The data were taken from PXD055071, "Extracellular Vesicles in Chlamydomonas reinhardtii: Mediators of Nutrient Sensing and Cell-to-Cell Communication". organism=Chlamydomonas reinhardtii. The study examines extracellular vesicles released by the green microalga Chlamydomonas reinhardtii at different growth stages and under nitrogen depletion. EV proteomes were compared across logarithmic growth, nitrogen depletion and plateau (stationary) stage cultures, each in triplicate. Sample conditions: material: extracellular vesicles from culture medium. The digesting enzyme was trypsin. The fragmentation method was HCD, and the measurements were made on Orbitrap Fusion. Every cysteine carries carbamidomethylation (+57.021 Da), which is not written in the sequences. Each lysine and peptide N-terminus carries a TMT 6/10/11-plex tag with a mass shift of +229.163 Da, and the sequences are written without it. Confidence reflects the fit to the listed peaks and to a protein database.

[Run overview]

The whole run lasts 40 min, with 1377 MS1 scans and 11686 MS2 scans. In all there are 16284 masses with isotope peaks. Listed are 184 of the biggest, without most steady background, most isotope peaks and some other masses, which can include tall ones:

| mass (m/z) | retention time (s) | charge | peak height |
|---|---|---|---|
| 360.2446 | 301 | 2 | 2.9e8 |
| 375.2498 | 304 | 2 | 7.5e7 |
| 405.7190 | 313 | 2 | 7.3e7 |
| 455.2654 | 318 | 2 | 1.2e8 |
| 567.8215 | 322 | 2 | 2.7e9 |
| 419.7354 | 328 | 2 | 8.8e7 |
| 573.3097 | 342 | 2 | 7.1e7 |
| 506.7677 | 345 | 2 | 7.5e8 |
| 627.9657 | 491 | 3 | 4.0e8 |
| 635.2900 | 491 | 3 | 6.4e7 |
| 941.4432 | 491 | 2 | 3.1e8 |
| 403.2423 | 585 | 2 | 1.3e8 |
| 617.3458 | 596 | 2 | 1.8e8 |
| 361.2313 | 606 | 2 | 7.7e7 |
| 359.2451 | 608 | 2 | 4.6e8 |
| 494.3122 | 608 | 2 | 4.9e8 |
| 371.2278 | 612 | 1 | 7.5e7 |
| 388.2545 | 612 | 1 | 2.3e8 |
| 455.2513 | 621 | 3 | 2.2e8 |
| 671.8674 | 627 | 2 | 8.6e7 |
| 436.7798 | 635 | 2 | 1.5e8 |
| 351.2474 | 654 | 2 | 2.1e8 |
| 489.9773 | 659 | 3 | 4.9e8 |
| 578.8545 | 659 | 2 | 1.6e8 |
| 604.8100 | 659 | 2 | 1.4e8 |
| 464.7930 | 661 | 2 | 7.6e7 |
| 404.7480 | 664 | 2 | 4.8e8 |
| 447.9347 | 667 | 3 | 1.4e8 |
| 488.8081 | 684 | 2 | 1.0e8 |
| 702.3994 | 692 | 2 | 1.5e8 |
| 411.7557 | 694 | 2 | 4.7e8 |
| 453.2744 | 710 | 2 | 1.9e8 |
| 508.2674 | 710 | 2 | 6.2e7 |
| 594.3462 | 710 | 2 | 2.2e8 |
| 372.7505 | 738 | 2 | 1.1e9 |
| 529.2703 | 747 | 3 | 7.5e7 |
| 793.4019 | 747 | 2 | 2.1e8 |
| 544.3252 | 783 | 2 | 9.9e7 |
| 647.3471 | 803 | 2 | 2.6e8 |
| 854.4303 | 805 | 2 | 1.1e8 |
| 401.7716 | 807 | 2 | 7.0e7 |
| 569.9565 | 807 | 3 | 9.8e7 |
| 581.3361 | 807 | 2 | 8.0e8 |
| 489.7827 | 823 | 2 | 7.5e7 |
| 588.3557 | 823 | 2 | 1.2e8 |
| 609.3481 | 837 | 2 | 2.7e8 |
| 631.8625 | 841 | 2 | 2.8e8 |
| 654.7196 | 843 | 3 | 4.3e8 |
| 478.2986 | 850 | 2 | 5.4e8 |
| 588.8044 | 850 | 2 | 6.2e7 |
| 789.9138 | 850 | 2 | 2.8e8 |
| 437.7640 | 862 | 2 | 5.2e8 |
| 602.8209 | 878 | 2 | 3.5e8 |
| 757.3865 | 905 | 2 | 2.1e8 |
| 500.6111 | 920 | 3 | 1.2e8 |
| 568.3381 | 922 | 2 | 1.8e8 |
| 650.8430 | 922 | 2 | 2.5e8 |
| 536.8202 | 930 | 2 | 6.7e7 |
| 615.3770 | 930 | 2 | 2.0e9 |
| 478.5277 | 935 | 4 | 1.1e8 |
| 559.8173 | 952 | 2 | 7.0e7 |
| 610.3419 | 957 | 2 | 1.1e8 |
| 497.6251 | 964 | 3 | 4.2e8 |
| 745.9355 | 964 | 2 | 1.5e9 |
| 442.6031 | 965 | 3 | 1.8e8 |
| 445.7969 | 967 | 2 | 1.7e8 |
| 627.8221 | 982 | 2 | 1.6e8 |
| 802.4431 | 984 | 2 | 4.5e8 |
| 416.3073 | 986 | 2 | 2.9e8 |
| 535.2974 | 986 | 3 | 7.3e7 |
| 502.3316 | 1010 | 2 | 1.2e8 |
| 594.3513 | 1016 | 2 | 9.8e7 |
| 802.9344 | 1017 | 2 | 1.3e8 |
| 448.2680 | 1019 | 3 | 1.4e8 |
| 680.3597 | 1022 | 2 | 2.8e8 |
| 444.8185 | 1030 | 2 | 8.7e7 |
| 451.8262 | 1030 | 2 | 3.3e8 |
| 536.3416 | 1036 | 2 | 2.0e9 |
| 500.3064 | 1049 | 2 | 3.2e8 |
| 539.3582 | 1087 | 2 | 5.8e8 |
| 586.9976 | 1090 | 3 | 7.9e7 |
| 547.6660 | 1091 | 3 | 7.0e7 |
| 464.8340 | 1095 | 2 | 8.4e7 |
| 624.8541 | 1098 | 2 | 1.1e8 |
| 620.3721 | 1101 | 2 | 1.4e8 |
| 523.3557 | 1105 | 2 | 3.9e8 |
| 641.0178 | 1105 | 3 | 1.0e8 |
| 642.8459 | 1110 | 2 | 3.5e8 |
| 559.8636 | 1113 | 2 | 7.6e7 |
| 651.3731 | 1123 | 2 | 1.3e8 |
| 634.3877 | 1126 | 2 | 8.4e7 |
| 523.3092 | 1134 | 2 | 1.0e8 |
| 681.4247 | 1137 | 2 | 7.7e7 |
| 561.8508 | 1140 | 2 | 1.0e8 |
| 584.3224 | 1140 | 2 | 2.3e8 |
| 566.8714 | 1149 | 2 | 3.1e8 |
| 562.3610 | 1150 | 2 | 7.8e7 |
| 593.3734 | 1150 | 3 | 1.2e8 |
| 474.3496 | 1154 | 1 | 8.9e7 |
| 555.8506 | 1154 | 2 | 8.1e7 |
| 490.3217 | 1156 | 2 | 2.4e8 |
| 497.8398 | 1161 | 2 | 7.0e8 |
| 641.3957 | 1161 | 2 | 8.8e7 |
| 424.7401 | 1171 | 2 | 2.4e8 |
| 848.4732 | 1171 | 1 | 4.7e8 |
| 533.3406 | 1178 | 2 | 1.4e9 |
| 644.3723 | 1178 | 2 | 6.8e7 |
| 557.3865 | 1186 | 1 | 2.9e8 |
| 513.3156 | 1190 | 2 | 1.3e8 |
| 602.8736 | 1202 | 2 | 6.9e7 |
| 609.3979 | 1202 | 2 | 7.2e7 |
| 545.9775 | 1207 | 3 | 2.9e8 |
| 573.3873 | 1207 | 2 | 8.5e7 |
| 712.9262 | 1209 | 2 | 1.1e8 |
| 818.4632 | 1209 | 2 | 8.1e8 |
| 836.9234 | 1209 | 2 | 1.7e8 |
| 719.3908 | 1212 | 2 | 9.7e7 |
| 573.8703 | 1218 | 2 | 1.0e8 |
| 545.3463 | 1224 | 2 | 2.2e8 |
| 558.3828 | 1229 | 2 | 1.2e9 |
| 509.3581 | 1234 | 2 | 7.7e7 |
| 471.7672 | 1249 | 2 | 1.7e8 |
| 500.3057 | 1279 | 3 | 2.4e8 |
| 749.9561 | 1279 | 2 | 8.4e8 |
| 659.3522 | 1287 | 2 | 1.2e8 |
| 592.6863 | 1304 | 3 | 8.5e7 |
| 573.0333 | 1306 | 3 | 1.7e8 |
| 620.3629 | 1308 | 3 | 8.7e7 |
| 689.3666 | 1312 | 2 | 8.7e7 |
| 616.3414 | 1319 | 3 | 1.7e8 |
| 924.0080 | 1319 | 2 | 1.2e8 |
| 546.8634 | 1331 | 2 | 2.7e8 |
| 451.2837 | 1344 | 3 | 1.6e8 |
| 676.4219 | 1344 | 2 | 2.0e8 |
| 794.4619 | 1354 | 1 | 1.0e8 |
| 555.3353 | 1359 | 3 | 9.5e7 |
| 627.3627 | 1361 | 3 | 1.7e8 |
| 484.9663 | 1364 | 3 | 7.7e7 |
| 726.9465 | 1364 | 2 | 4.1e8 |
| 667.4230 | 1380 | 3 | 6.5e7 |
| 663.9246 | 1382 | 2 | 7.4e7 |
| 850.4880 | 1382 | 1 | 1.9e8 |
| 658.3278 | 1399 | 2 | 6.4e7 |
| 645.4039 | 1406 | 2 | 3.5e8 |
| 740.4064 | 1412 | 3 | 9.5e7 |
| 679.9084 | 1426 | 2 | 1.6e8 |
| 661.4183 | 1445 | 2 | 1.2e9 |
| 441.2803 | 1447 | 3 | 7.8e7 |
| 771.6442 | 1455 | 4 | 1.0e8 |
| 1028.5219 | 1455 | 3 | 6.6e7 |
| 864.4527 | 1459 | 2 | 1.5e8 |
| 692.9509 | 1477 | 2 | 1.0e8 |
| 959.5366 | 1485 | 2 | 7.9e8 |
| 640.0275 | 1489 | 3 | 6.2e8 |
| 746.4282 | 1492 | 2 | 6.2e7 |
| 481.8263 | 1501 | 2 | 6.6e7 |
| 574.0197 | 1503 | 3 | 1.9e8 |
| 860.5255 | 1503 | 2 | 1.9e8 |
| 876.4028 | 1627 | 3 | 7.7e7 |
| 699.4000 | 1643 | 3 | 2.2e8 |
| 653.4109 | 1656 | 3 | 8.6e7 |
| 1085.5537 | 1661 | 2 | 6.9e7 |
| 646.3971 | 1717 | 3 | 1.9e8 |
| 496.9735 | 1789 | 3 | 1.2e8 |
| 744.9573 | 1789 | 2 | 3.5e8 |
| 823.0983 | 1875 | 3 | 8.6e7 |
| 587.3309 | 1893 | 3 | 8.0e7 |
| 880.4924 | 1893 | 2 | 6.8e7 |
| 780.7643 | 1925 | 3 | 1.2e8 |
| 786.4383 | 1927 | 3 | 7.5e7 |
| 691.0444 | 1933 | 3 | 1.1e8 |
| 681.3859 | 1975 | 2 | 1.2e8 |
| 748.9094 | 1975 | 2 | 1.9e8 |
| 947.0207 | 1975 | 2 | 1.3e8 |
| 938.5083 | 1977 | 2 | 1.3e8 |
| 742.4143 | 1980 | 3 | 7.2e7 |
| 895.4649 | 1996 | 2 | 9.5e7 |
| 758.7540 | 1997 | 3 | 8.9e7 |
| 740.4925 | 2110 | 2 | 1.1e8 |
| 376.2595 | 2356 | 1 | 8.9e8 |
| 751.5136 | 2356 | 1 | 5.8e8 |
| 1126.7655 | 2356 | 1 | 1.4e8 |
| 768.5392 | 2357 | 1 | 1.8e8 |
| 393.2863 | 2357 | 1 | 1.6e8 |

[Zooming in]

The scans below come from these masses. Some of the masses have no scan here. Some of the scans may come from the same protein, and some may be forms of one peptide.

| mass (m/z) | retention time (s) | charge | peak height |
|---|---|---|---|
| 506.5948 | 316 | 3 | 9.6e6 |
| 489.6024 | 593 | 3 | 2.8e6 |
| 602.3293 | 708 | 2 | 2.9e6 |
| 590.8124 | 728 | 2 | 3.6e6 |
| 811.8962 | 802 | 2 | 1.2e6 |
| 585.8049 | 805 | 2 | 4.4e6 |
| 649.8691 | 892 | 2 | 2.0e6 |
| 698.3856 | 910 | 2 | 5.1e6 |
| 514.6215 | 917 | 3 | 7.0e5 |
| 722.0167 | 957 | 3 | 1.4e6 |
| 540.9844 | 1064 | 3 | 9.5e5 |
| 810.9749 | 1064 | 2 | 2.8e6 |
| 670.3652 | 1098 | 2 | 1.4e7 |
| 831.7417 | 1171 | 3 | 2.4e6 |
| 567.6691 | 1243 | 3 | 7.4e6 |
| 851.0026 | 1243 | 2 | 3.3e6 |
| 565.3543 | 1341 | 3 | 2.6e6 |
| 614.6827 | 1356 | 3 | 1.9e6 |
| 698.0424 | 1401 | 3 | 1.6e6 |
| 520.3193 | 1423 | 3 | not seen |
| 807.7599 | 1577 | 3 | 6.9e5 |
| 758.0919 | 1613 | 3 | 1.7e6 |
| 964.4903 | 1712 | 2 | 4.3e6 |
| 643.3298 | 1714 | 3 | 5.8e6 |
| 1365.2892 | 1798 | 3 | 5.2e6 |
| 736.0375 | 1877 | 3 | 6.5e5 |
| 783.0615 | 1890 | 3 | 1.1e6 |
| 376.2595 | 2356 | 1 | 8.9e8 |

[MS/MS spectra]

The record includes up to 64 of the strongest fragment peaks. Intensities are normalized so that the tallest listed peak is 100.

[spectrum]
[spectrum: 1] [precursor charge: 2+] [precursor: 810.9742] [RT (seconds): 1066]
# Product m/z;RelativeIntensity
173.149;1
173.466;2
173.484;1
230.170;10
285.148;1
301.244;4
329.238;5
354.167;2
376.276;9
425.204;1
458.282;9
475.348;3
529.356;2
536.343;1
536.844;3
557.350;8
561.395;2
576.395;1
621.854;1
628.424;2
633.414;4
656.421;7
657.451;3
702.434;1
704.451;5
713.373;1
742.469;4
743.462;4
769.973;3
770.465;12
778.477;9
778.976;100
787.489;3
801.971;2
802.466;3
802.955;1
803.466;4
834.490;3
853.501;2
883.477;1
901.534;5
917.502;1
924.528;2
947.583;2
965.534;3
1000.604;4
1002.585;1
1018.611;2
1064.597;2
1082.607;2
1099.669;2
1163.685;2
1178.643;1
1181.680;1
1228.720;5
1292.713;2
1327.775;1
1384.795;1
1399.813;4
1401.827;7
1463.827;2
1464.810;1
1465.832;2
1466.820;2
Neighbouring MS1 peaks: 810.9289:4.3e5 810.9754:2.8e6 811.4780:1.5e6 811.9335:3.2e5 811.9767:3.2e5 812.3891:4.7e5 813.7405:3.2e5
Annotated peaks: 376.276 (y1+ +K), 475.348 (y2+ +V), 576.395 (y3+ +T), 633.414 (y4+ +G), 704.451 (y5+ +A), 965.534 (y7+ +NM[Oxidation]), 1064.597 (y8+ +V), 1163.685 (y9+ +V), 1292.713 (y10+ +E), 329.238 (b1+ +V), 458.282 (b2+ +E), 557.350 (b3+ +V), 656.421 (b4+ +V), 770.465 (b5+ +N), 917.502 (b6+ +M[Oxidation]), 787.489 (y6-CH4SO+), 901.534 (y7-CH4SO+), 1000.604 (y8-CH4SO+), 1099.669 (y9-CH4SO+), 1228.720 (y10-CH4SO+), 853.501 (b6-CH4SO+), 1082.607 (b9-CH4SO+), 1181.680 (b10-CH4SO+), 301.244 (a1+), 529.356 (a3+), 628.424 (a4+), 742.469 (a5+), 778.976 (precursor-CH4SO++), 801.971 (precursor-H2O++), 802.466 (precursor-NH3++), 230.170 (intact tag)
Top candidate: VEVVNM[Oxidation]AGTVK, 99%

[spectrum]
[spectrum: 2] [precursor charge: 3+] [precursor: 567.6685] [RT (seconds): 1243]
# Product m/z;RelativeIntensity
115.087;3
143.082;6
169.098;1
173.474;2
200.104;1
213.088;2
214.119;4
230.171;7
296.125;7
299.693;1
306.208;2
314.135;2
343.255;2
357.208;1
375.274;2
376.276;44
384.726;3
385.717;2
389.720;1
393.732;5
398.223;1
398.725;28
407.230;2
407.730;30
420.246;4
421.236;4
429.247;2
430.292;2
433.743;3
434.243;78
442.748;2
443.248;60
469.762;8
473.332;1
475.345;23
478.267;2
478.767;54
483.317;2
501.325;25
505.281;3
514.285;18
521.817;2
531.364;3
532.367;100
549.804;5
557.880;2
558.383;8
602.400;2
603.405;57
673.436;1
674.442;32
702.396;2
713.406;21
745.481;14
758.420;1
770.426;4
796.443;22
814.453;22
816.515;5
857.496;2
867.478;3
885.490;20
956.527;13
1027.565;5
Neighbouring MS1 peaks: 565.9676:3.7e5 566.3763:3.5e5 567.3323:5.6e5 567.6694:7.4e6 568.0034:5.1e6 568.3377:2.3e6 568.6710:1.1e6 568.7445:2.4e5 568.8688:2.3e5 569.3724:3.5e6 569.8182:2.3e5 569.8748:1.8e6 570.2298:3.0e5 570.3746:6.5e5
Annotated peaks: 376.276 (y1+ +K), 475.345 (y2+ +V), 532.367 (y3+ +G), 603.405 (y4+ +A), 674.442 (y5+ +A), 745.481 (y6+ +A), 816.515 (y7+ +A), 343.255 (b1+ +L), 430.292 (b2+ +S), 501.325 (b3+ +A), 713.406 (b5+ +PD), 814.453 (b6+ +T), 885.490 (b7+ +A), 956.527 (b8+ +A), 1027.565 (b9+ +A), 483.317 (b3-H2O+), 796.443 (b6-H2O+), 867.478 (b7-H2O+), 473.332 (a3+), 857.496 (a7+), 115.087 (internal AA-CO), 143.082 (internal AA), 169.098 (internal AP), 200.104 (internal AAG), 213.088 (internal PD), 214.119 (internal AAA), 296.125 (internal PDT-H2O), 314.135 (internal PDT), 230.171 (intact tag)
Top candidate: LSAPDTAAAAAGVK, 99%

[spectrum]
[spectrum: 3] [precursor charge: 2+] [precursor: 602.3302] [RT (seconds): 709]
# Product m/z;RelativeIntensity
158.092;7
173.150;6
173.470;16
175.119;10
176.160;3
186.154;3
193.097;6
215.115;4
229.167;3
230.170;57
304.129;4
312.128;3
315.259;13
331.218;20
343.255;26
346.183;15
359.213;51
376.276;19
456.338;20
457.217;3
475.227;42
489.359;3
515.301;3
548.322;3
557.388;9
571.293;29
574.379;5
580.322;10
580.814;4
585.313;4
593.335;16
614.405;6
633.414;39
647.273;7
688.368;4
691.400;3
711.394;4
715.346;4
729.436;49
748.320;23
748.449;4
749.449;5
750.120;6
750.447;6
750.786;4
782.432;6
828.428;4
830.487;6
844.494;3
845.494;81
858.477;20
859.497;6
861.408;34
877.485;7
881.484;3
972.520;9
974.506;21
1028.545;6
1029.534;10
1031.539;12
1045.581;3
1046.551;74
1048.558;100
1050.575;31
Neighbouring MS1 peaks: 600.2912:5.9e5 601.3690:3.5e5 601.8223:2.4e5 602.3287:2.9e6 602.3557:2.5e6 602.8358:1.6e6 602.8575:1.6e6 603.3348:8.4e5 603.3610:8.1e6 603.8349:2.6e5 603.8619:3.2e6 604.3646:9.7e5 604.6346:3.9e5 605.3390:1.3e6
Annotated peaks: 175.119 (y1+ +R), 346.183 (y3+ +NG), 475.227 (y4+ +E), 647.273 (y6+ +GD), 748.320 (y7+ +T), 861.408 (y8+ +I), 343.255 (b1+ +L), 456.338 (b2+ +I), 557.388 (b3+ +T), 614.405 (b4+ +G), 729.436 (b5+ +D), 858.477 (b6+ +E), 972.520 (b7+ +N), 1029.534 (b8+ +G), 158.092 (y1-NH3+), 215.115 (y2-NH3+), 457.217 (y4-H2O+), 315.259 (a1+), 830.487 (a6+), 230.170 (intact tag)
Top candidate: LITGDENGR, 99%

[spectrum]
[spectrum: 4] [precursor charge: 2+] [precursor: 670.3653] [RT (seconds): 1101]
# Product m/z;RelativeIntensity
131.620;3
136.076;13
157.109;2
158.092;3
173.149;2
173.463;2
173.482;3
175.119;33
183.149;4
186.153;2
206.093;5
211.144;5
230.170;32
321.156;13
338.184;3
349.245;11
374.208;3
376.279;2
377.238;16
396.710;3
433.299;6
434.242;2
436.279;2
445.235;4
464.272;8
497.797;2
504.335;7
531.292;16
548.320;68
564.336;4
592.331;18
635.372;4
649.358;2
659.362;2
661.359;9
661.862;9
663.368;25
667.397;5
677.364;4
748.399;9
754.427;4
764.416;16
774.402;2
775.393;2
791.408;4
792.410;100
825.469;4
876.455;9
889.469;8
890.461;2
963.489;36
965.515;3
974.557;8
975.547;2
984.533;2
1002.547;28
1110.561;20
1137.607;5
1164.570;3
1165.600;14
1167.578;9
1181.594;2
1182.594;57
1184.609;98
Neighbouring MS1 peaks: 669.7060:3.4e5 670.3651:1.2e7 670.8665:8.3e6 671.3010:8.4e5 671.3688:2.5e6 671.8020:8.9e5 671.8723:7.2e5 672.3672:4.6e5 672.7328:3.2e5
Annotated peaks: 175.119 (y1+ +R), 338.184 (y2+ +Y), 548.320 (y4+ +PL), 677.364 (y5+ +E), 748.399 (y6+ +A), 876.455 (y7+ +Q), 963.489 (y8+ +S), 377.238 (b1+ +F), 464.272 (b2+ +S), 592.331 (b3+ +Q), 663.368 (b4+ +A), 792.410 (b5+ +E), 889.469 (b6+ +P), 1002.547 (b7+ +L), 1165.600 (b8+ +Y), 157.109 (y1-H2O+), 158.092 (y1-NH3+), 321.156 (y2-NH3+), 434.242 (y3-NH3+), 531.292 (y4-NH3+), 774.402 (b5-H2O+), 984.533 (b7-H2O+), 349.245 (a1+), 436.279 (a2+), 564.336 (a3+), 635.372 (a4+), 764.416 (a5+), 974.557 (a7+), 661.359 (precursor-H2O++), 183.149 (internal PL-CO), 211.144 (internal PL), 374.208 (internal PLY), 136.076 (Y immonium), 230.170 (intact tag), 661.862 (precursor-H2O++ 13C)
Top candidate: FSQAEPLYR, 99%

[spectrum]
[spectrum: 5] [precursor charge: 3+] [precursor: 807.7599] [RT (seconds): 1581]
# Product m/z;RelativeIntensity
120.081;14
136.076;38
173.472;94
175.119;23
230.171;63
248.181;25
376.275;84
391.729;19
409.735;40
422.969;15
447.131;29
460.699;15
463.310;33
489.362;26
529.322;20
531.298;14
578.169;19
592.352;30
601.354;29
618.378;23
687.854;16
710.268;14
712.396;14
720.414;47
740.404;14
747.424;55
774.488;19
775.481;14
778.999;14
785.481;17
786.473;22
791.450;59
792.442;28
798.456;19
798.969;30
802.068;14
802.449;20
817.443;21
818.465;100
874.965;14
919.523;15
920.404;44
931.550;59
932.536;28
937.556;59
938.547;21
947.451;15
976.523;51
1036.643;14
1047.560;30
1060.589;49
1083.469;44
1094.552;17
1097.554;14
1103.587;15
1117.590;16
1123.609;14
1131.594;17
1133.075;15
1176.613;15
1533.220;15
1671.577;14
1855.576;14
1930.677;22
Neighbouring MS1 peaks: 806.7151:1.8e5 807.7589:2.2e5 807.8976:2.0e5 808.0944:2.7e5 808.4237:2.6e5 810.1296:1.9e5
Annotated peaks: 376.275 (y1+ +K), 463.310 (y2+ +S), 592.352 (y3+ +E), 720.414 (y4+ +Q), 791.450 (y5+ +A), 919.523 (y6+ +Q), 976.523 (y7+ +G), 1047.560 (y8+ +A), 1176.613 (y9+ +E), 618.378 (b4+), 747.424 (b5+ +E), 818.465 (b6+ +A), 931.550 (b7+ +L), 1060.589 (b8+ +E), 1117.590 (b9+ +G), 120.081 (F immonium), 230.171 (intact tag)
Top candidate: AFAVEALEGQEAGQAQESK, 99%

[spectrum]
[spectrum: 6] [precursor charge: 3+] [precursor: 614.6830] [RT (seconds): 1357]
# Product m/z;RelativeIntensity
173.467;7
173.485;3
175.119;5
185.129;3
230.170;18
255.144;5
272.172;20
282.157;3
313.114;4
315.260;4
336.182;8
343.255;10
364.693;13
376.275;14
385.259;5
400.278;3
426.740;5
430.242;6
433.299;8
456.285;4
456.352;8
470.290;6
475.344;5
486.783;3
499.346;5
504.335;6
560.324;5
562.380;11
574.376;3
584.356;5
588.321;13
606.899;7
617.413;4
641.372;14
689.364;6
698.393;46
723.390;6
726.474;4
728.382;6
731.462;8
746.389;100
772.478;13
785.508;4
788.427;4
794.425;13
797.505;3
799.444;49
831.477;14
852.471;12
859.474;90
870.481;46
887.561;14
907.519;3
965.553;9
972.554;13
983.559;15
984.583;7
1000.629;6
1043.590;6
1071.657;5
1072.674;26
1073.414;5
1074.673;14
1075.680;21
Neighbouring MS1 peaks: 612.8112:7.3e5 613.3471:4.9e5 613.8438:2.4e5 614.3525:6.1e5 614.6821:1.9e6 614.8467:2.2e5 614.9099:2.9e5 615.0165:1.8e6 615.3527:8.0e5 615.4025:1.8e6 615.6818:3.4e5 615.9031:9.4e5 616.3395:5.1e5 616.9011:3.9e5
Annotated peaks: 175.119 (y1+ +R), 272.172 (y2+ +P), 385.259 (y3+ +L), 456.285 (y4+ +A), 584.356 (y5+ +Q), 641.372 (y6+ +G), 698.393 (y7+ +G), 799.444 (y8+ +T), 870.481 (y9+ +A), 983.559 (y10+ +L), 588.321 (b4+), 689.364 (b5+ +T), 746.389 (b6+ +G), 859.474 (b7+ +L), 972.554 (b8+ +L), 1043.590 (b9+ +A), 255.144 (y2-NH3+), 852.471 (y9-H2O+), 426.740 (y9-H2O++), 965.553 (y10-H2O+), 728.382 (b6-H2O+), 560.324 (a4+), 831.477 (a7+), 185.129 (internal LA), 230.170 (intact tag)
Top candidate: AATDTGLLATGGQALPR, 99%

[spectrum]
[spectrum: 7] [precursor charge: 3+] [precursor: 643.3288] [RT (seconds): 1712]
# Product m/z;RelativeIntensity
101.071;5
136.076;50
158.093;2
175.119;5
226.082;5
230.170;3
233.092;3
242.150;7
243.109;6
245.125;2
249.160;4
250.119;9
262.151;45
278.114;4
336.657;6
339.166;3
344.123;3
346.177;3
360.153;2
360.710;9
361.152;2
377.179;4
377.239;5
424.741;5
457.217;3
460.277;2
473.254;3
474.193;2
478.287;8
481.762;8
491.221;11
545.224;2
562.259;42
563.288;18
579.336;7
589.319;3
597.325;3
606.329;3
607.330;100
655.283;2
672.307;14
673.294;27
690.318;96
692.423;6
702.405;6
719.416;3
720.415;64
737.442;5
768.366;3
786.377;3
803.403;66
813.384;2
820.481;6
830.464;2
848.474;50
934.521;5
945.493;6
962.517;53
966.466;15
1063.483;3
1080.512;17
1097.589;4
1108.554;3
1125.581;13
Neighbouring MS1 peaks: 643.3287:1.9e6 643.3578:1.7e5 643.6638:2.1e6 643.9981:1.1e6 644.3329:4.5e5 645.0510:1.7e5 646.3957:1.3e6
Annotated peaks: 175.119 (y1+ +R), 262.151 (y2+ +S), 377.179 (y3+ +D), 491.221 (y4+ +N), 562.259 (y5+ +A), 690.318 (y6+ +Q), 803.403 (y7+ +I), 966.466 (y8+ +Y), 1080.512 (y9+ +N), 377.239 (b1+ +F), 478.287 (b2+ +T), 607.330 (b3+ +E), 720.415 (b4+ +L), 848.474 (b5+ +Q), 962.517 (b6+ +N), 1125.581 (b7+ +Y), 158.093 (y1-NH3+), 245.125 (y2-NH3+), 360.153 (y3-NH3+), 474.193 (y4-NH3+), 672.307 (y6-H2O+), 673.294 (y6-NH3+), 336.657 (y6-H2O++), 786.377 (y7-NH3+), 1063.483 (y9-NH3+), 460.277 (b2-H2O+), 589.319 (b3-H2O+), 702.405 (b4-H2O+), 830.464 (b5-H2O+), 945.493 (b6-NH3+), 1108.554 (b7-NH3+), 579.336 (a3+), 692.423 (a4+), 820.481 (a5+), 934.521 (a6+), 1097.589 (a7+), 242.150 (internal LQ), 243.109 (internal QN), 250.119 (internal NY-CO), 278.114 (internal NY), 101.071 (Q immonium), 136.076 (Y immonium), 230.170 (intact tag)
Top candidate: FTELQNYIQANDSR, 99%

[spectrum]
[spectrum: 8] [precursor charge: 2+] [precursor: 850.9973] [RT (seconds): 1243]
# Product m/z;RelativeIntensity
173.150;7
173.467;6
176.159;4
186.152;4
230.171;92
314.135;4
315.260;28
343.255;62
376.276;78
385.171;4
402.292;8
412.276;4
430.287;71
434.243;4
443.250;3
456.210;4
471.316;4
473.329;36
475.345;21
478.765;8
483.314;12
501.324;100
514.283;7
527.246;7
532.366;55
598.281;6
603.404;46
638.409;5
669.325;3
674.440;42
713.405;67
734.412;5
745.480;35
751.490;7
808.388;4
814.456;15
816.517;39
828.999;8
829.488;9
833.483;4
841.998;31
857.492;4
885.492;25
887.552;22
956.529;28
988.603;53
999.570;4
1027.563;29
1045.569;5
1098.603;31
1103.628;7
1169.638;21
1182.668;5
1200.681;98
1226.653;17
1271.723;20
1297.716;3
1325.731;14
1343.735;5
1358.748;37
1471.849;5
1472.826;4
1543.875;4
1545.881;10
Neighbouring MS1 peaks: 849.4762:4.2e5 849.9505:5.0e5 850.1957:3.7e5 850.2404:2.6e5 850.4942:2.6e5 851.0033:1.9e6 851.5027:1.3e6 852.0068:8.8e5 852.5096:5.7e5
The same neutral mass as scan 2, at another charge and at about the same time. The peaks in common include that scan's b9+, y1+, y2+, y3+, y4+, y5+, y6+ and y7+.
Annotated peaks: 376.276 (y1+ +K), 475.345 (y2+ +V), 532.366 (y3+ +G), 603.404 (y4+ +A), 674.440 (y5+ +A), 745.480 (y6+ +A), 816.517 (y7+ +A), 887.552 (y8+ +A), 988.603 (y9+ +T), 1103.628 (y10+ +D), 1200.681 (y11+ +P), 1271.723 (y12+ +A), 1358.748 (y13+ +S), 343.255 (b1+ +L), 430.287 (b2+ +S), 501.324 (b3+ +A), 713.405 (b5+ +PD), 814.456 (b6+ +T), 885.492 (b7+ +A), 956.529 (b8+ +A), 1027.563 (b9+ +A), 1098.603 (b10+ +A), 1169.638 (b11+ +A), 1226.653 (b12+ +G), 1325.731 (b13+ +V), 1182.668 (y11-H2O+), 412.276 (b2-H2O+), 483.314 (b3-H2O+), 315.260 (a1+), 402.292 (a2+), 473.329 (a3+), 857.492 (a7+), 999.570 (a9+), 841.998 (precursor-H2O++), 314.135 (internal PDT), 385.171 (internal APDT), 456.210 (internal PDTAA), 527.246 (internal PDTAAA), 230.171 (intact tag)
Top candidate: LSAPDTAAAAAGVK, 90%

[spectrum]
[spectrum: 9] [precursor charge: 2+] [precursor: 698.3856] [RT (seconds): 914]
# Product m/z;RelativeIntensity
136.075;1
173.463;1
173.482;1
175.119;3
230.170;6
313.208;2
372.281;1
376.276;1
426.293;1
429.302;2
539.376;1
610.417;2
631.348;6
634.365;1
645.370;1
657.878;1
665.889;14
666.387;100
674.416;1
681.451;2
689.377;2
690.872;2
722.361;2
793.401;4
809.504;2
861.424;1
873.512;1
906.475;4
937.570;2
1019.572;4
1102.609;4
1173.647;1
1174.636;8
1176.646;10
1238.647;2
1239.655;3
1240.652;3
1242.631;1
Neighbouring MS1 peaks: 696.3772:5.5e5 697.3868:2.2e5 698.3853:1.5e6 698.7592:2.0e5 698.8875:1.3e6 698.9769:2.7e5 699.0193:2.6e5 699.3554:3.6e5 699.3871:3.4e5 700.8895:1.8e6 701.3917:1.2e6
Annotated peaks: 175.119 (y1+ +R), 722.361 (y6+), 793.401 (y7+ +A), 906.475 (y8+ +I), 1019.572 (y9+ +L), 674.416 (b4+), 873.512 (b6+ +AQ), 426.293 (b2-CH4SO+), 539.376 (b3-CH4SO+), 610.417 (b4-CH4SO+), 681.451 (b5-CH4SO+), 937.570 (b7-CH4SO+), 666.387 (precursor-CH4SO++), 689.377 (precursor-H2O++), 136.075 (Y immonium), 230.170 (intact tag)
Top candidate: M[Oxidation]LIAAQQYGR, 90%

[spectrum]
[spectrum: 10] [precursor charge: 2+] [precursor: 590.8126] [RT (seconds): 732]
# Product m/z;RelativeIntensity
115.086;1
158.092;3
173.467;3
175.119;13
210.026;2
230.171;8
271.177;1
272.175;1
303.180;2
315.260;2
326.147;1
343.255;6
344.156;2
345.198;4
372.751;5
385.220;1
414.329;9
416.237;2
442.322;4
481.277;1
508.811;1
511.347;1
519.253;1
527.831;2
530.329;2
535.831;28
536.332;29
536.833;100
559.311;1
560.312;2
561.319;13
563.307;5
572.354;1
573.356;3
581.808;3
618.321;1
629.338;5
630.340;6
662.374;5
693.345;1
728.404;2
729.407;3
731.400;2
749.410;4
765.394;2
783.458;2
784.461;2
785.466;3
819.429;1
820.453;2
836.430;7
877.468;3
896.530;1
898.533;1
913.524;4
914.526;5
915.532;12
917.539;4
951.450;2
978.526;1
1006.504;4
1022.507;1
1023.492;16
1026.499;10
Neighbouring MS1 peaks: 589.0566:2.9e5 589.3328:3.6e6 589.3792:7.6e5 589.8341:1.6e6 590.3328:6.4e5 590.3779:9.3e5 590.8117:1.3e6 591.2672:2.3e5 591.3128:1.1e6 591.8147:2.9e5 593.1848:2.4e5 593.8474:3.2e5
Annotated peaks: 175.119 (y1+ +R), 519.253 (y5+), 618.321 (y6+ +V), 765.394 (y7+ +F), 836.430 (y8+ +A), 345.198 (b1+ +D), 416.237 (b2+ +A), 563.307 (b3+ +F), 662.374 (b4+ +V), 749.410 (b5+ +S), 820.453 (b6+ +A), 877.468 (b7+ +G), 1006.504 (b8+ +E), 158.092 (y1-NH3+), 344.156 (y3-NH3+), 731.400 (b5-H2O+), 581.808 (precursor-H2O++), 230.171 (intact tag)
Top candidate: DAFVSAGER, 99%

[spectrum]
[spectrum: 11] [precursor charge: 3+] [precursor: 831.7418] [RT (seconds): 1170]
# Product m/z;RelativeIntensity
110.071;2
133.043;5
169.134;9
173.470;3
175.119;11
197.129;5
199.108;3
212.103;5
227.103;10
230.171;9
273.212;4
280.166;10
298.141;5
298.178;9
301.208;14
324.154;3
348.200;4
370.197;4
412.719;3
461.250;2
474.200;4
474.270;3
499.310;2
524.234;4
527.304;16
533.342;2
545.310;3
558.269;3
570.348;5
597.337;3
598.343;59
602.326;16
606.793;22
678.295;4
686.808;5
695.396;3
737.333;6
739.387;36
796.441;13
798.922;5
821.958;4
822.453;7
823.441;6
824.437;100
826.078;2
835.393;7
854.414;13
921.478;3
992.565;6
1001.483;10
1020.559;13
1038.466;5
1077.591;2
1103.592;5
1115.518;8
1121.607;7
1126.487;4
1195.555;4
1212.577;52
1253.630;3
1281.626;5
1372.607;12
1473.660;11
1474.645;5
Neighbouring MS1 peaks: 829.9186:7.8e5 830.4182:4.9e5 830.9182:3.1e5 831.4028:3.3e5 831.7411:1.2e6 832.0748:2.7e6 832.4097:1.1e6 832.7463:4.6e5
Annotated peaks: 175.119 (y1+ +R), 474.270 (y4+ +ALD), 545.310 (y5+ +A), 602.326 (y6+ +G), 739.387 (y7+ +H), 370.197 (y7++), 854.414 (y8+ +D), 1001.483 (y9+ +F), 1115.518 (y10+ +N), 558.269 (y10++), 1212.577 (y11+ +P), 606.793 (y11++), 1372.607 (y12+ +C), 686.808 (y12++), 1473.660 (y13+ +T), 737.333 (y13++), 835.393 (y15++ +PV), 301.208 (b1+ +A), 527.304 (b3+ +PE), 598.343 (b4+ +A), 695.396 (b5+ +P), 824.437 (b6+ +E), 1020.559 (b8+ +PV), 1121.607 (b9+ +T), 1281.626 (b10+ +C), 1195.555 (y11-NH3+), 678.295 (y12-NH3++), 1103.592 (b9-H2O+), 273.212 (a1+), 499.310 (a3+), 570.348 (a4+), 796.441 (a6+), 992.565 (a8+), 169.134 (internal PV-CO), 197.129 (internal PV), 199.108 (internal PE-CO), 212.103 (internal PN), 227.103 (internal PE), 280.166 (internal PVT-H2O), 298.141 (internal PEA), 298.178 (internal PVT), 324.154 (internal PEP), 474.200 (internal PNFD), 524.234 (internal PEAPE), 110.071 (H immonium), 133.043 (C(cam) immonium), 230.171 (intact tag)
Top candidate: APEAPEPVTCPNFDHGAALDR, 99%

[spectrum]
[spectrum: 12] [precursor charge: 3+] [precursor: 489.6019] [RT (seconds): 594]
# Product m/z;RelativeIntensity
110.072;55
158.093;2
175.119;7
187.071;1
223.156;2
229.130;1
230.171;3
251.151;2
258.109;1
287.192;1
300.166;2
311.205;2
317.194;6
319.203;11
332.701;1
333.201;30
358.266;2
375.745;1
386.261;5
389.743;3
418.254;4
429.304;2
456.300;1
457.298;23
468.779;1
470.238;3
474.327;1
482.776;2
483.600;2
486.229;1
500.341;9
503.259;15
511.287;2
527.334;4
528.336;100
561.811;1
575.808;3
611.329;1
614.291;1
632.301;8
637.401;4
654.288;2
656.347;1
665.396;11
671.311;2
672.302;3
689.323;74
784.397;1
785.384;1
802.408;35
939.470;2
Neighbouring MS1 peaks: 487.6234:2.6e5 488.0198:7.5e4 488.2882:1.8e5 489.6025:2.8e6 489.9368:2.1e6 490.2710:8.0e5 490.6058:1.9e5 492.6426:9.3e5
Annotated peaks: 175.119 (y1+ +R), 317.194 (y3+ +AA), 503.259 (y5+ +GE), 632.301 (y6+ +E), 689.323 (y7+ +G), 802.408 (y8+ +L), 939.470 (y9+ +H), 470.238 (y9++), 287.192 (b1+ +G), 386.261 (b2+ +V), 457.298 (b3+ +A), 528.336 (b4+ +A), 665.396 (b5+ +H), 333.201 (b5++), 389.743 (b6++ +L), 418.254 (b7++ +G), 482.776 (b8++ +E), 511.287 (b9++ +G), 575.808 (b10++ +E), 611.329 (b11++ +A), 158.093 (y1-NH3+), 229.130 (y2-NH3+), 300.166 (y3-NH3+), 486.229 (y5-NH3+), 614.291 (y6-H2O+), 671.311 (y7-H2O+), 672.302 (y7-NH3+), 784.397 (y8-H2O+), 785.384 (y8-NH3+), 358.266 (a2+), 429.304 (a3+), 500.341 (a4+), 637.401 (a5+), 483.600 (precursor-H2O+++), 187.071 (internal GE), 223.156 (internal HL-CO), 251.151 (internal HL), 258.109 (internal GEA), 110.072 (H immonium), 230.171 (intact tag)
Top candidate: GVAAHLGEGEAAR, 99%

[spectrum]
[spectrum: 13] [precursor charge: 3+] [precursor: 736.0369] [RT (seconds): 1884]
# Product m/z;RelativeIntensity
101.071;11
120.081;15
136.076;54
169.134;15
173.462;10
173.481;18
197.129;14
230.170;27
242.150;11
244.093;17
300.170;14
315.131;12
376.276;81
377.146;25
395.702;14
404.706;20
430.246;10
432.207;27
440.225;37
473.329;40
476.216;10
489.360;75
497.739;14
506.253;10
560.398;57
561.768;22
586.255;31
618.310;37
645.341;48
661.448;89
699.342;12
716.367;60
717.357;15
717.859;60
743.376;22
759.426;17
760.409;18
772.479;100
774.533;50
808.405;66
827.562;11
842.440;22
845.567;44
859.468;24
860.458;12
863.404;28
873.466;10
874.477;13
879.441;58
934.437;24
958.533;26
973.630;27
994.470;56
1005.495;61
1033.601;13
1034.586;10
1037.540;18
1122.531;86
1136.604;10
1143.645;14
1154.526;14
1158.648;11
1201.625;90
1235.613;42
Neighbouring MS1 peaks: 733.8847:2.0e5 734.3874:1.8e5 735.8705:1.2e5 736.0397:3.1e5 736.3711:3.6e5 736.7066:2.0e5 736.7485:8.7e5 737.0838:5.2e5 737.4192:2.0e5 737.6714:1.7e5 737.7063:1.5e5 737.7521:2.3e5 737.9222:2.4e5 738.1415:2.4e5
Annotated peaks: 743.376 (y5+), 842.440 (y6+ +V), 1201.625 (y9+ +PVY), 716.367 (b4+), 863.404 (b5+ +M[Oxidation]), 934.437 (b6+ +A), 136.076 (Y immonium), 230.170 (intact tag)
Top candidate: IEEDM[Oxidation]AAPVYVYYELR, 90%
Likely co-fragmented peptide: AEGGTYADQLQALTAIK, charge 3, m/z 736.75; its peaks: 376.276 (y1+), 489.360 (y2+), 560.398 (y3+), 645.341 (b5+), 661.448 (y4+), 774.533 (y5+), 808.405 (b6+), 845.567 (y6+), 879.441 (b7+), 973.630 (y7+), 994.470 (b8+), 1122.531 (b9+), 1235.613 (b10+)

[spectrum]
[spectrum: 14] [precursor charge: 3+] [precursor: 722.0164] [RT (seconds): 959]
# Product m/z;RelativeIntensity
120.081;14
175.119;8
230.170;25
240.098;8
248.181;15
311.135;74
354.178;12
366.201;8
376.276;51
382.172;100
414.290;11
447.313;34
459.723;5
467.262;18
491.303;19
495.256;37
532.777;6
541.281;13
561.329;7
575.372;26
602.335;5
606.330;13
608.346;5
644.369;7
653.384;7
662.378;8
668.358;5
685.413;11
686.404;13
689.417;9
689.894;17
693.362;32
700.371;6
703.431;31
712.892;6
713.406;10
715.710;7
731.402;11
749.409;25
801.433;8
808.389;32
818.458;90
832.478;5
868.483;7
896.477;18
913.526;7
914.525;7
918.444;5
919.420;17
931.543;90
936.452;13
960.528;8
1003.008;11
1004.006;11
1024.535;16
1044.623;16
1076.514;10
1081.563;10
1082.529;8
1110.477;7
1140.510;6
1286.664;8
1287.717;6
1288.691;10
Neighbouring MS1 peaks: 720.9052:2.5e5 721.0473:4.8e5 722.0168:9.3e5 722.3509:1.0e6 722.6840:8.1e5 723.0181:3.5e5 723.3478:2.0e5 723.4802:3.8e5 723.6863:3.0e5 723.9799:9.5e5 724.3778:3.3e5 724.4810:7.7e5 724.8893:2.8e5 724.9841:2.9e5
Annotated peaks: 376.276 (y1+ +K), 491.303 (y2+ +D), 606.330 (y3+ +D), 693.362 (y4+ +S), 808.389 (y5+ +D), 936.452 (y6+ +Q), 1140.510 (y8+ +GM[Oxidation]), 414.290 (b2+ +AI), 561.329 (b3+ +M[Oxidation]), 662.378 (b4+ +T), 749.409 (b5+ +S), 896.477 (b6+ +F), 1024.535 (b7+ +Q), 1081.563 (b8+ +G), 918.444 (y6-H2O+), 919.420 (y6-NH3+), 459.723 (y6-H2O++), 1076.514 (y8-CH4SO+), 644.369 (b4-H2O+), 685.413 (b5-CH4SO+), 731.402 (b5-H2O+), 832.478 (b6-CH4SO+), 868.483 (a6+), 120.081 (F immonium), 230.170 (intact tag)
Top candidate: AIM[Oxidation]TSFQGM[Oxidation]QDSDDK, 99%

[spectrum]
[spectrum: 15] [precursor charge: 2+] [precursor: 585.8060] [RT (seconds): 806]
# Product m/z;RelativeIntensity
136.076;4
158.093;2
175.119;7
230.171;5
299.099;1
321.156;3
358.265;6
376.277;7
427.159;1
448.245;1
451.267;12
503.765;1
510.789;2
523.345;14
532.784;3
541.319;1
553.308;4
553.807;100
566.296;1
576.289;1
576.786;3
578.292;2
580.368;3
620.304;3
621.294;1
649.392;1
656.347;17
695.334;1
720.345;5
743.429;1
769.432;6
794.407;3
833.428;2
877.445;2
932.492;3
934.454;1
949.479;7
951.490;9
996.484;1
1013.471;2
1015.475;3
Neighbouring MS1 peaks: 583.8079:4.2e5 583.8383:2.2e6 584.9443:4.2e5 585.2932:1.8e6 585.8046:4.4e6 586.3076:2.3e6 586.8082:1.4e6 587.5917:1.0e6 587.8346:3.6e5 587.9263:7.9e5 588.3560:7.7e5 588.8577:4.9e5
Annotated peaks: 175.119 (y1+ +R), 451.267 (y3+ +IY), 566.296 (y4+ +D), 695.334 (y5+ +E), 794.407 (y6+ +V), 720.345 (b4+), 833.428 (b5+ +I), 996.484 (b6+ +Y), 158.093 (y1-NH3+), 321.156 (y2-NH3+), 541.319 (b3-CH4SO+), 656.347 (b4-CH4SO+), 769.432 (b5-CH4SO+), 932.492 (b6-CH4SO+), 553.807 (precursor-CH4SO++), 136.076 (Y immonium), 230.171 (intact tag)
Top candidate: M[Oxidation]VEDIYR, 99%

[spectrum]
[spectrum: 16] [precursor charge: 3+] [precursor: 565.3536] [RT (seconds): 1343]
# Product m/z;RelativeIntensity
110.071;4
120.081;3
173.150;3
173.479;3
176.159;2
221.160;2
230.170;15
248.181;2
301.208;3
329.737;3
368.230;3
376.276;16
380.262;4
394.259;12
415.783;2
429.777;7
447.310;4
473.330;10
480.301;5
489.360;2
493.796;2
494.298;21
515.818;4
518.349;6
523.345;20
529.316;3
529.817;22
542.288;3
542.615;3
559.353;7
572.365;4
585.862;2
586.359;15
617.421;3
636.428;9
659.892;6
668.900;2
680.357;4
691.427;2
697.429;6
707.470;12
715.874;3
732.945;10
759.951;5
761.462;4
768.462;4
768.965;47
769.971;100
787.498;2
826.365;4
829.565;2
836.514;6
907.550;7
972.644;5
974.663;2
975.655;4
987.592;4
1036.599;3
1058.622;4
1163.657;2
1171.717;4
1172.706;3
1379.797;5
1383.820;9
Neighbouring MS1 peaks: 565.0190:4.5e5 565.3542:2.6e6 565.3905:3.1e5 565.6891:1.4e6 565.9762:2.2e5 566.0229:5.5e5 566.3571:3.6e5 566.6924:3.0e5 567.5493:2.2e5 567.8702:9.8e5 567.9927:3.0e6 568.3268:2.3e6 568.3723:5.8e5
Annotated peaks: 376.276 (y1+ +K), 523.345 (y2+ +F), 636.428 (y3+ +L), 707.470 (y4+ +A), 836.514 (y5+ +E), 907.550 (y6+ +A), 1036.599 (y7+ +E), 697.429 (y8++ +K), 301.208 (b1+ +A), 329.737 (b2++ +K), 394.259 (b3++ +E), 429.777 (b4++ +A), 987.592 (b5+ +E), 494.298 (b5++), 1058.622 (b6+ +A), 529.817 (b6++), 1171.717 (b7+ +L), 586.359 (b7++), 659.892 (b8++ +F), 559.353 (precursor-H2O+++), 120.081 (F immonium), 230.170 (intact tag)
Top candidate: AKEAEALFK, 99%

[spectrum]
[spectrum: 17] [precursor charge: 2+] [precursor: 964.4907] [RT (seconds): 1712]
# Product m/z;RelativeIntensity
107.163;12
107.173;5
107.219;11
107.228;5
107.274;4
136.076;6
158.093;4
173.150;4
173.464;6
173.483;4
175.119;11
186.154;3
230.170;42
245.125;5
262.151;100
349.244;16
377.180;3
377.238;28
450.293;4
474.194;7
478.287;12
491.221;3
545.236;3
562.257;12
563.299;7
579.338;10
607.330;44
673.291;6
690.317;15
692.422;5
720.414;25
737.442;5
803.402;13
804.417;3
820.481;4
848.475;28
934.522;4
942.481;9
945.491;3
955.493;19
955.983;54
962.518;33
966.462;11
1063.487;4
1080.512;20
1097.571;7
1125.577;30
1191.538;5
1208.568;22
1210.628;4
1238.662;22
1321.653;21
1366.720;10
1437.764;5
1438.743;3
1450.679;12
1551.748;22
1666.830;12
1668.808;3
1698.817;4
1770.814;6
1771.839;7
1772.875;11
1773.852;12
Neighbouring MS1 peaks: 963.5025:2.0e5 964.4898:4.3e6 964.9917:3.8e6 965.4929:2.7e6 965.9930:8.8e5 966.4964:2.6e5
The same neutral mass as scan 7, at another charge and at about the same time. Recurring here: that scan's y2+, y3+, y4+, y5+, y6+, y7+, y8+ and y9+.
Annotated peaks: 175.119 (y1+ +R), 262.151 (y2+ +S), 377.180 (y3+ +D), 491.221 (y4+ +N), 562.257 (y5+ +A), 690.317 (y6+ +Q), 803.402 (y7+ +I), 966.462 (y8+ +Y), 1080.512 (y9+ +N), 1208.568 (y10+ +Q), 1321.653 (y11+ +L), 1450.679 (y12+ +E), 1551.748 (y13+ +T), 377.238 (b1+ +F), 478.287 (b2+ +T), 607.330 (b3+ +E), 720.414 (b4+ +L), 848.475 (b5+ +Q), 962.518 (b6+ +N), 1125.577 (b7+ +Y), 1238.662 (b8+ +I), 1366.720 (b9+ +Q), 1437.764 (b10+ +A), 1666.830 (b12+ +ND), 158.093 (y1-NH3+), 245.125 (y2-NH3+), 474.194 (y4-NH3+), 545.236 (y5-NH3+), 673.291 (y6-NH3+), 1063.487 (y9-NH3+), 1191.538 (y10-NH3+), 945.491 (b6-NH3+), 349.244 (a1+), 450.293 (a2+), 579.338 (a3+), 692.422 (a4+), 820.481 (a5+), 934.522 (a6+), 955.493 (precursor-H2O++), 955.983 (precursor-NH3++), 136.076 (Y immonium), 230.170 (intact tag)
Top candidate: FTELQNYIQANDSR, 99%

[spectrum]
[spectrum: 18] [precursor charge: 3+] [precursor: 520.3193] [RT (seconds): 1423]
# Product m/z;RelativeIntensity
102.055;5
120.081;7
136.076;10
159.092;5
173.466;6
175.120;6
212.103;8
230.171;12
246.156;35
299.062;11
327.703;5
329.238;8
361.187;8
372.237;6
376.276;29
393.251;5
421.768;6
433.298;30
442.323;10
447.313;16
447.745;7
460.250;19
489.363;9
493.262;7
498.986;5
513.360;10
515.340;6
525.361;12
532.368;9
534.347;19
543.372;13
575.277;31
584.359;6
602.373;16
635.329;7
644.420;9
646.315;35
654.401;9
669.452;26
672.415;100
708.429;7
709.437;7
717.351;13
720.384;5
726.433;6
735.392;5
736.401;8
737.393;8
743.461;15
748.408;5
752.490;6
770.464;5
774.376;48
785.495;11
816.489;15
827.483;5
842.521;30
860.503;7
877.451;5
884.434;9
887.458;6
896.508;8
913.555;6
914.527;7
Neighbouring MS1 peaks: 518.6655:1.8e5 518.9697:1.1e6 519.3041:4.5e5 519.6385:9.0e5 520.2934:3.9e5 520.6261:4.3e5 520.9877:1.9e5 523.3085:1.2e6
Annotated peaks: 376.276 (y1+ +K), 433.298 (y2+ +G), 532.368 (y3+ +V), 743.461 (y5+ +PN), 372.237 (y5++), 513.360 (b3+ +IGL), 669.452 (b5+ +VG), 816.489 (b6+ +M[Oxidation]), 913.555 (b7+ +P), 515.340 (y3-NH3+), 726.433 (y5-NH3+), 752.490 (b6-CH4SO+), 498.986 (precursor-CH4SO+++), 230.171 (intact tag)
Top candidate: IGLVGM[Oxidation]PNVGK, 99%

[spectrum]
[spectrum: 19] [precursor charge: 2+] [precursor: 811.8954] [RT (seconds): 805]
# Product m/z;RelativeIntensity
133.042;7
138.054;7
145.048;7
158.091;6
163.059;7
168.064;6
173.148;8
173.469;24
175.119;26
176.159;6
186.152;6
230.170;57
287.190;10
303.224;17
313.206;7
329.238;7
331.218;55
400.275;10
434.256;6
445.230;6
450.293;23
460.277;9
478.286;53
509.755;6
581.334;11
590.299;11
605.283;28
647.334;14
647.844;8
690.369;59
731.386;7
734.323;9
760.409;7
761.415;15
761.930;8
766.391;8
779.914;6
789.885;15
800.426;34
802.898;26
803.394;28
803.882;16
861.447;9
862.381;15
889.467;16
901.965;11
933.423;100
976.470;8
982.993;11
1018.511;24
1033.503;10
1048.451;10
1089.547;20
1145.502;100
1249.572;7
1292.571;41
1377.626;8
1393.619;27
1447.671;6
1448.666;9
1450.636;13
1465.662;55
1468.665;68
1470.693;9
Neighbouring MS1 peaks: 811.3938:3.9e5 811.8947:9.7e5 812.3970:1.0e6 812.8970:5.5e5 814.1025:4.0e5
Annotated peaks: 175.119 (y1+ +R), 605.283 (y5+), 734.323 (y6+ +E), 862.381 (y7+ +Q), 933.423 (y8+ +A), 1048.451 (y9+ +D), 1145.502 (y10+ +P), 1292.571 (y11+ +F), 331.218 (b1+ +T), 478.286 (b2+ +F), 690.369 (b4+ +PD), 761.415 (b5+ +A), 889.467 (b6+ +Q), 1018.511 (b7+ +E), 1089.547 (b8+ +A), 1249.572 (b9+ +C), 1377.626 (b10+ +Q), 1448.666 (b11+ +A), 158.091 (y1-NH3+), 460.277 (b2-H2O+), 303.224 (a1+), 450.293 (a2+), 802.898 (precursor-H2O++), 133.042 (C(cam) immonium), 230.170 (intact tag), 803.394 (precursor-H2O++ 13C)
Top candidate: TFPDAQEACQAR, 99%
Likely co-fragmented peptide: ASSDAVTDGCAALR, charge 2, m/z 811.90; its peaks: 590.299 (b4+), 647.334 (y6+), 760.409 (b6+), 861.447 (b7+), 1033.503 (b9+)

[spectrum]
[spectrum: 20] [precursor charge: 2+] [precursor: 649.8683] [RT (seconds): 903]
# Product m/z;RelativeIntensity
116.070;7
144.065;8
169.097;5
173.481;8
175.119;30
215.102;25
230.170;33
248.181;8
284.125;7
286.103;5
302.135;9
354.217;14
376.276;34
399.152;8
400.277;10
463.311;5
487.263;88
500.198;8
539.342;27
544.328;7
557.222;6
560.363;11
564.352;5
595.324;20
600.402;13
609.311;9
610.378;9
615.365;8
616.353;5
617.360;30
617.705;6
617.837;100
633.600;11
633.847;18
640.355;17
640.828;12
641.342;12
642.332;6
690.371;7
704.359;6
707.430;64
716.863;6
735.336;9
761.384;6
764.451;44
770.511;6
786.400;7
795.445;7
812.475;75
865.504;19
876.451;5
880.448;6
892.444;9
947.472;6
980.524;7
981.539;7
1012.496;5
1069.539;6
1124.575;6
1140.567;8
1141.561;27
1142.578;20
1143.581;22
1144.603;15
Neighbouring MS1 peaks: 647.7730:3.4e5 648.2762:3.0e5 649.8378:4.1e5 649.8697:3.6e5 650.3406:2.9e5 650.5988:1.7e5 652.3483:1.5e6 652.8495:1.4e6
Annotated peaks: 175.119 (y1+ +R), 487.263 (y4+ +PNT), 400.277 (b2+ +GI), 812.475 (b6+), 230.170 (intact tag)
Top candidate: GILSPDPNTR, 90%

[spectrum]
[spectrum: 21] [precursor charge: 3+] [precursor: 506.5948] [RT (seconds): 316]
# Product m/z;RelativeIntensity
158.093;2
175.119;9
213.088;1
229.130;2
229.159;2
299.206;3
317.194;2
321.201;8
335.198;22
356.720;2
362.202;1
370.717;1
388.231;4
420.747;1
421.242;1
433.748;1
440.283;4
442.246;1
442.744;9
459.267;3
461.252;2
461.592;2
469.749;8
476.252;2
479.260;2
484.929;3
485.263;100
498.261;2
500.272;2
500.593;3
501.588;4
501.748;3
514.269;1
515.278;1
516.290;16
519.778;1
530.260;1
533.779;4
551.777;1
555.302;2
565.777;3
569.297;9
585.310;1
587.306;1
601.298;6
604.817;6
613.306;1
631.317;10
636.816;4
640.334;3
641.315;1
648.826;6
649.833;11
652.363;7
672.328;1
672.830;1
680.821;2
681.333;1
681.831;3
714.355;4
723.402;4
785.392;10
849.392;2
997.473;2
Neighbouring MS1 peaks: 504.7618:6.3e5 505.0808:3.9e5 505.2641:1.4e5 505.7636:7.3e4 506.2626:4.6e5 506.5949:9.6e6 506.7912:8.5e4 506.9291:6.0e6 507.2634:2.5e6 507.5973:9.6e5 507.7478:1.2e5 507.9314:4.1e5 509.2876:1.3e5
Annotated peaks: 175.119 (y1+ +R), 317.194 (y3+ +AA), 388.231 (y4+ +A), 459.267 (y5+ +A), 516.290 (y6+ +G), 631.317 (y7+ +D), 849.392 (y9+ +AM[Oxidation]), 229.159 (b2++ +AR), 335.198 (b4++ +PD), 370.717 (b5++ +A), 501.748 (b7++ +M[Oxidation]D), 530.260 (b8++ +G), 565.777 (b9++ +A), 601.298 (b10++ +A), 636.816 (b11++ +A), 672.328 (b12++ +A), 158.093 (y1-NH3+), 229.130 (y2-NH3+), 442.246 (y5-NH3+), 613.306 (y7-H2O+), 714.355 (y8-CH4SO+), 785.392 (y9-CH4SO+), 997.473 (y11-CH4SO+), 440.283 (b2-NH3+), 652.363 (b4-NH3+), 723.402 (b5-NH3+), 362.202 (b5-NH3++), 485.263 (precursor-CH4SO+++), 500.593 (precursor-H2O+++), 672.830 (b12++ 13C)
Top candidate: ARPDAM[Oxidation]DGAAAAR, 99%

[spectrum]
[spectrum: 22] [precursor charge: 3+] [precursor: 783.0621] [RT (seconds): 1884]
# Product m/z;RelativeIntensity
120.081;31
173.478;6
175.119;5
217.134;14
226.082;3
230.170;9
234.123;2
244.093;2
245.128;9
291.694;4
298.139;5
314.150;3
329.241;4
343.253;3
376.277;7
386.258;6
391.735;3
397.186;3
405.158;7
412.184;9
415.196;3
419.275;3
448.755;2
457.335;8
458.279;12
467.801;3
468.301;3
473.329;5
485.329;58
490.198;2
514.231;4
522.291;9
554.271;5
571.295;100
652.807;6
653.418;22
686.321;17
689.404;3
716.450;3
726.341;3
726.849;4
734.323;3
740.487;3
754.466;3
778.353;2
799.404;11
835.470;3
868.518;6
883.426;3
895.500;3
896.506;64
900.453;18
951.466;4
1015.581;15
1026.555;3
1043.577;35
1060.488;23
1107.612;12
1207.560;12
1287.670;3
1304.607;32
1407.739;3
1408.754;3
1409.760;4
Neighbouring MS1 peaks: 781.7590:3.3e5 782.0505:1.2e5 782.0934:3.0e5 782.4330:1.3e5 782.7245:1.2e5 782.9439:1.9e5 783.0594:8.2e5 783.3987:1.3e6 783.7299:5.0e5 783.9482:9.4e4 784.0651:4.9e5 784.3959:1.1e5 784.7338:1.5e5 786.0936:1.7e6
Annotated peaks: 175.119 (y1+ +R), 571.295 (y5+), 686.321 (y6+ +D), 799.404 (y7+ +I), 900.453 (y8+ +T), 1060.488 (y9+ +C), 1207.560 (y10+ +F), 1304.607 (y11+ +P), 652.807 (y11++), 726.341 (y12++ +F), 329.241 (b1+ +V), 386.258 (b2+ +G), 485.329 (b3+ +V), 653.418 (b5+ +PA), 896.506 (b7+ +EN), 1043.577 (b8+ +F), 554.271 (y5-NH3+), 883.426 (y8-NH3+), 1026.555 (b8-NH3+), 457.335 (a3+), 1015.581 (a8+), 217.134 (internal FP-CO), 226.082 (internal EN-H2O), 244.093 (internal EN), 245.128 (internal FP), 298.139 (internal PAE), 397.186 (internal PNNA), 405.158 (internal PFC), 412.184 (internal PAEN), 490.198 (internal CTID), 734.323 (internal PFCTID), 120.081 (F immonium), 230.170 (intact tag), 726.849 (y12++ 13C)
Top candidate: VGVPAENFPFCTIDPNNAR, 99%

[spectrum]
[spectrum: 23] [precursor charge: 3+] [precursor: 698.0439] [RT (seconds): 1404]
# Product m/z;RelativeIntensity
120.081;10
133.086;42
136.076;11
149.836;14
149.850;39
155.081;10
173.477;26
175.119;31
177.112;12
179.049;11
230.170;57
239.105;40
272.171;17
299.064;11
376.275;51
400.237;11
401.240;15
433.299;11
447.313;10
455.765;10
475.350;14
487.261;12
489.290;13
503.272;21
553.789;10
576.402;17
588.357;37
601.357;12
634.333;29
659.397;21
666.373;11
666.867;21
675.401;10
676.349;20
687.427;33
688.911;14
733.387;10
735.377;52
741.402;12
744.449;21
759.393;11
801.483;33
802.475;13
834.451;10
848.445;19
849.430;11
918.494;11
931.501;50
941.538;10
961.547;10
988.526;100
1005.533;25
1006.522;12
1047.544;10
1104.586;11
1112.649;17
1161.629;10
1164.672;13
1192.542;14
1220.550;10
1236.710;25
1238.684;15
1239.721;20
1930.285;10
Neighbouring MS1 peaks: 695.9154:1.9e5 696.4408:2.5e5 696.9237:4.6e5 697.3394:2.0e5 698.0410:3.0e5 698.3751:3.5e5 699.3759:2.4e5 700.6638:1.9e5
Annotated peaks: 175.119 (y1+ +R), 400.237 (y4+ +PGA), 487.261 (y5+ +S), 634.333 (y6+ +F), 735.377 (y7+ +T), 834.451 (y8+ +V), 931.501 (y9+ +P), 988.526 (y10+ +G), 489.290 (b3+ +SAT), 588.357 (b4+ +V), 687.427 (b5+ +V), 744.449 (b6+ +G), 801.483 (b7+ +G), 1005.533 (b9+ +M[Oxidation]G), 1104.586 (b10+ +V), 1161.629 (b11+ +G), 120.081 (F immonium), 230.170 (intact tag)
Top candidate: SATVVGGM[Oxidation]GVGPVTFSPGAR, 99%

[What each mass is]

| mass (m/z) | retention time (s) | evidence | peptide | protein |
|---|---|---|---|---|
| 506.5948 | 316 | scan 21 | ARPDAM[Oxidation]DGAAAAR | SAM domain-containing protein (A0A2K3CW66) |
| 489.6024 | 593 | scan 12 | GVAAHLGEGEAAR | SAM domain-containing protein (A0A2K3CW66) |
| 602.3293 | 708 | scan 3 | LITGDENGR | Uncharacterized protein (A0A2K3DGM1) |
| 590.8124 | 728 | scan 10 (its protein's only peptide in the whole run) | DAFVSAGER | Proteasome subunit beta (A0A2K3CN11) (rests on one peptide) |
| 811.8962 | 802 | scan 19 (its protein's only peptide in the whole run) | TFPDAQEACQAR | C-type lectin domain-containing protein (A0A2K3E6A5) (rests on one peptide) |
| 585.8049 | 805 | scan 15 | M[Oxidation]VEDIYR | Uncharacterized protein (A0A2K3DGM1) |
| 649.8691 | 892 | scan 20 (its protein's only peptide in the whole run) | GILSPDPNTR | Uncharacterized protein (A8IA26) (rests on one peptide) |
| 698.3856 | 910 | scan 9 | M[Oxidation]LIAAQQYGR | Uncharacterized protein (A0A2K3DGM1) |
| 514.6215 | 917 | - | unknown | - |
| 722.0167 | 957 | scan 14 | AIM[Oxidation]TSFQGM[Oxidation]QDSDDK | Uncharacterized protein (A0A2K3DGM1) |
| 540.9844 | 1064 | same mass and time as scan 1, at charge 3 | VEVVNM[Oxidation]AGTVK | Uncharacterized protein (A0A2K3DGM1) |
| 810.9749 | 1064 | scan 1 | VEVVNM[Oxidation]AGTVK | Uncharacterized protein (A0A2K3DGM1) |
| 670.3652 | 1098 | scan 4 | FSQAEPLYR | SAM domain-containing protein (A0A2K3CW66) |
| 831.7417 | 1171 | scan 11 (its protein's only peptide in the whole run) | APEAPEPVTCPNFDHGAALDR | Peptidase M20 dimerisation domain-containing protein (A8IKB4) (rests on one peptide) |
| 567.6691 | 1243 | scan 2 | LSAPDTAAAAAGVK | SAM domain-containing protein (A0A2K3CW66) |
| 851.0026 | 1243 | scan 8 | LSAPDTAAAAAGVK | SAM domain-containing protein (A0A2K3CW66) |
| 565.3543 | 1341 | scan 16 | AKEAEALFK | SAM domain-containing protein (A0A2K3CW66) |
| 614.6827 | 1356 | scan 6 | AATDTGLLATGGQALPR | Pherophorin domain-containing protein (A0A2K3D8W3) |
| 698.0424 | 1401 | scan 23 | SATVVGGM[Oxidation]GVGPVTFSPGAR | Pherophorin domain-containing protein (A0A2K3D8W3) |
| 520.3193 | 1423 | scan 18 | IGLVGM[Oxidation]PNVGK | Obg-like ATPase 1 (A8I495) |
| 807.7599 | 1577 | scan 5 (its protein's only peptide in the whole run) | AFAVEALEGQEAGQAQESK | Peptidase M20 dimerisation domain-containing protein (A0A2K3CQS1) (rests on one peptide) |
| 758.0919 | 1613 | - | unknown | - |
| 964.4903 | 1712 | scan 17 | FTELQNYIQANDSR | Uncharacterized protein (A0A2K3DGM1) |
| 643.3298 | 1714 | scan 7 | FTELQNYIQANDSR | Uncharacterized protein (A0A2K3DGM1) |
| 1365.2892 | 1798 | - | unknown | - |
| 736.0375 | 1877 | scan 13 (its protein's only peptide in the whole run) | IEEDM[Oxidation]AAPVYVYYELR | ALA-interacting subunit (A0A2K3DPF9) (rests on one peptide) |
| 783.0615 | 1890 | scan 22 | VGVPAENFPFCTIDPNNAR | Obg-like ATPase 1 (A8I495) |
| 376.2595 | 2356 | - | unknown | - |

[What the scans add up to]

- Scans 1, 3, 7, 9, 14, 15 and 17: 6 peptides of Uncharacterized protein (CHLRE_08g362650v5, A0A2K3DGM1). These scans cover residues 118-126, 481-491, 702-716, 889-902, 1092-1101 and 1365-1371 of its 1409 residues.
- Scans 2, 4, 8, 12, 16 and 21: 5 peptides of SAM domain-containing protein (CHLRE_16g687966v5, A0A2K3CW66). These scans cover residues 245-258, 362-374, 763-775, 1069-1077 and 1166-1174 of its 1307 residues.
- Scans 6 and 23: 2 peptides of Pherophorin domain-containing protein (CHLRE_11g482952v5, A0A2K3D8W3). These scans cover residues 2259-2278 and 2299-2315 of its 2349 residues.
- Scans 18 and 22: 2 peptides of Obg-like ATPase 1 (CHLRE_02g104900v5, A8I495). These scans cover residues 24-34 and 44-62 of its 391 residues.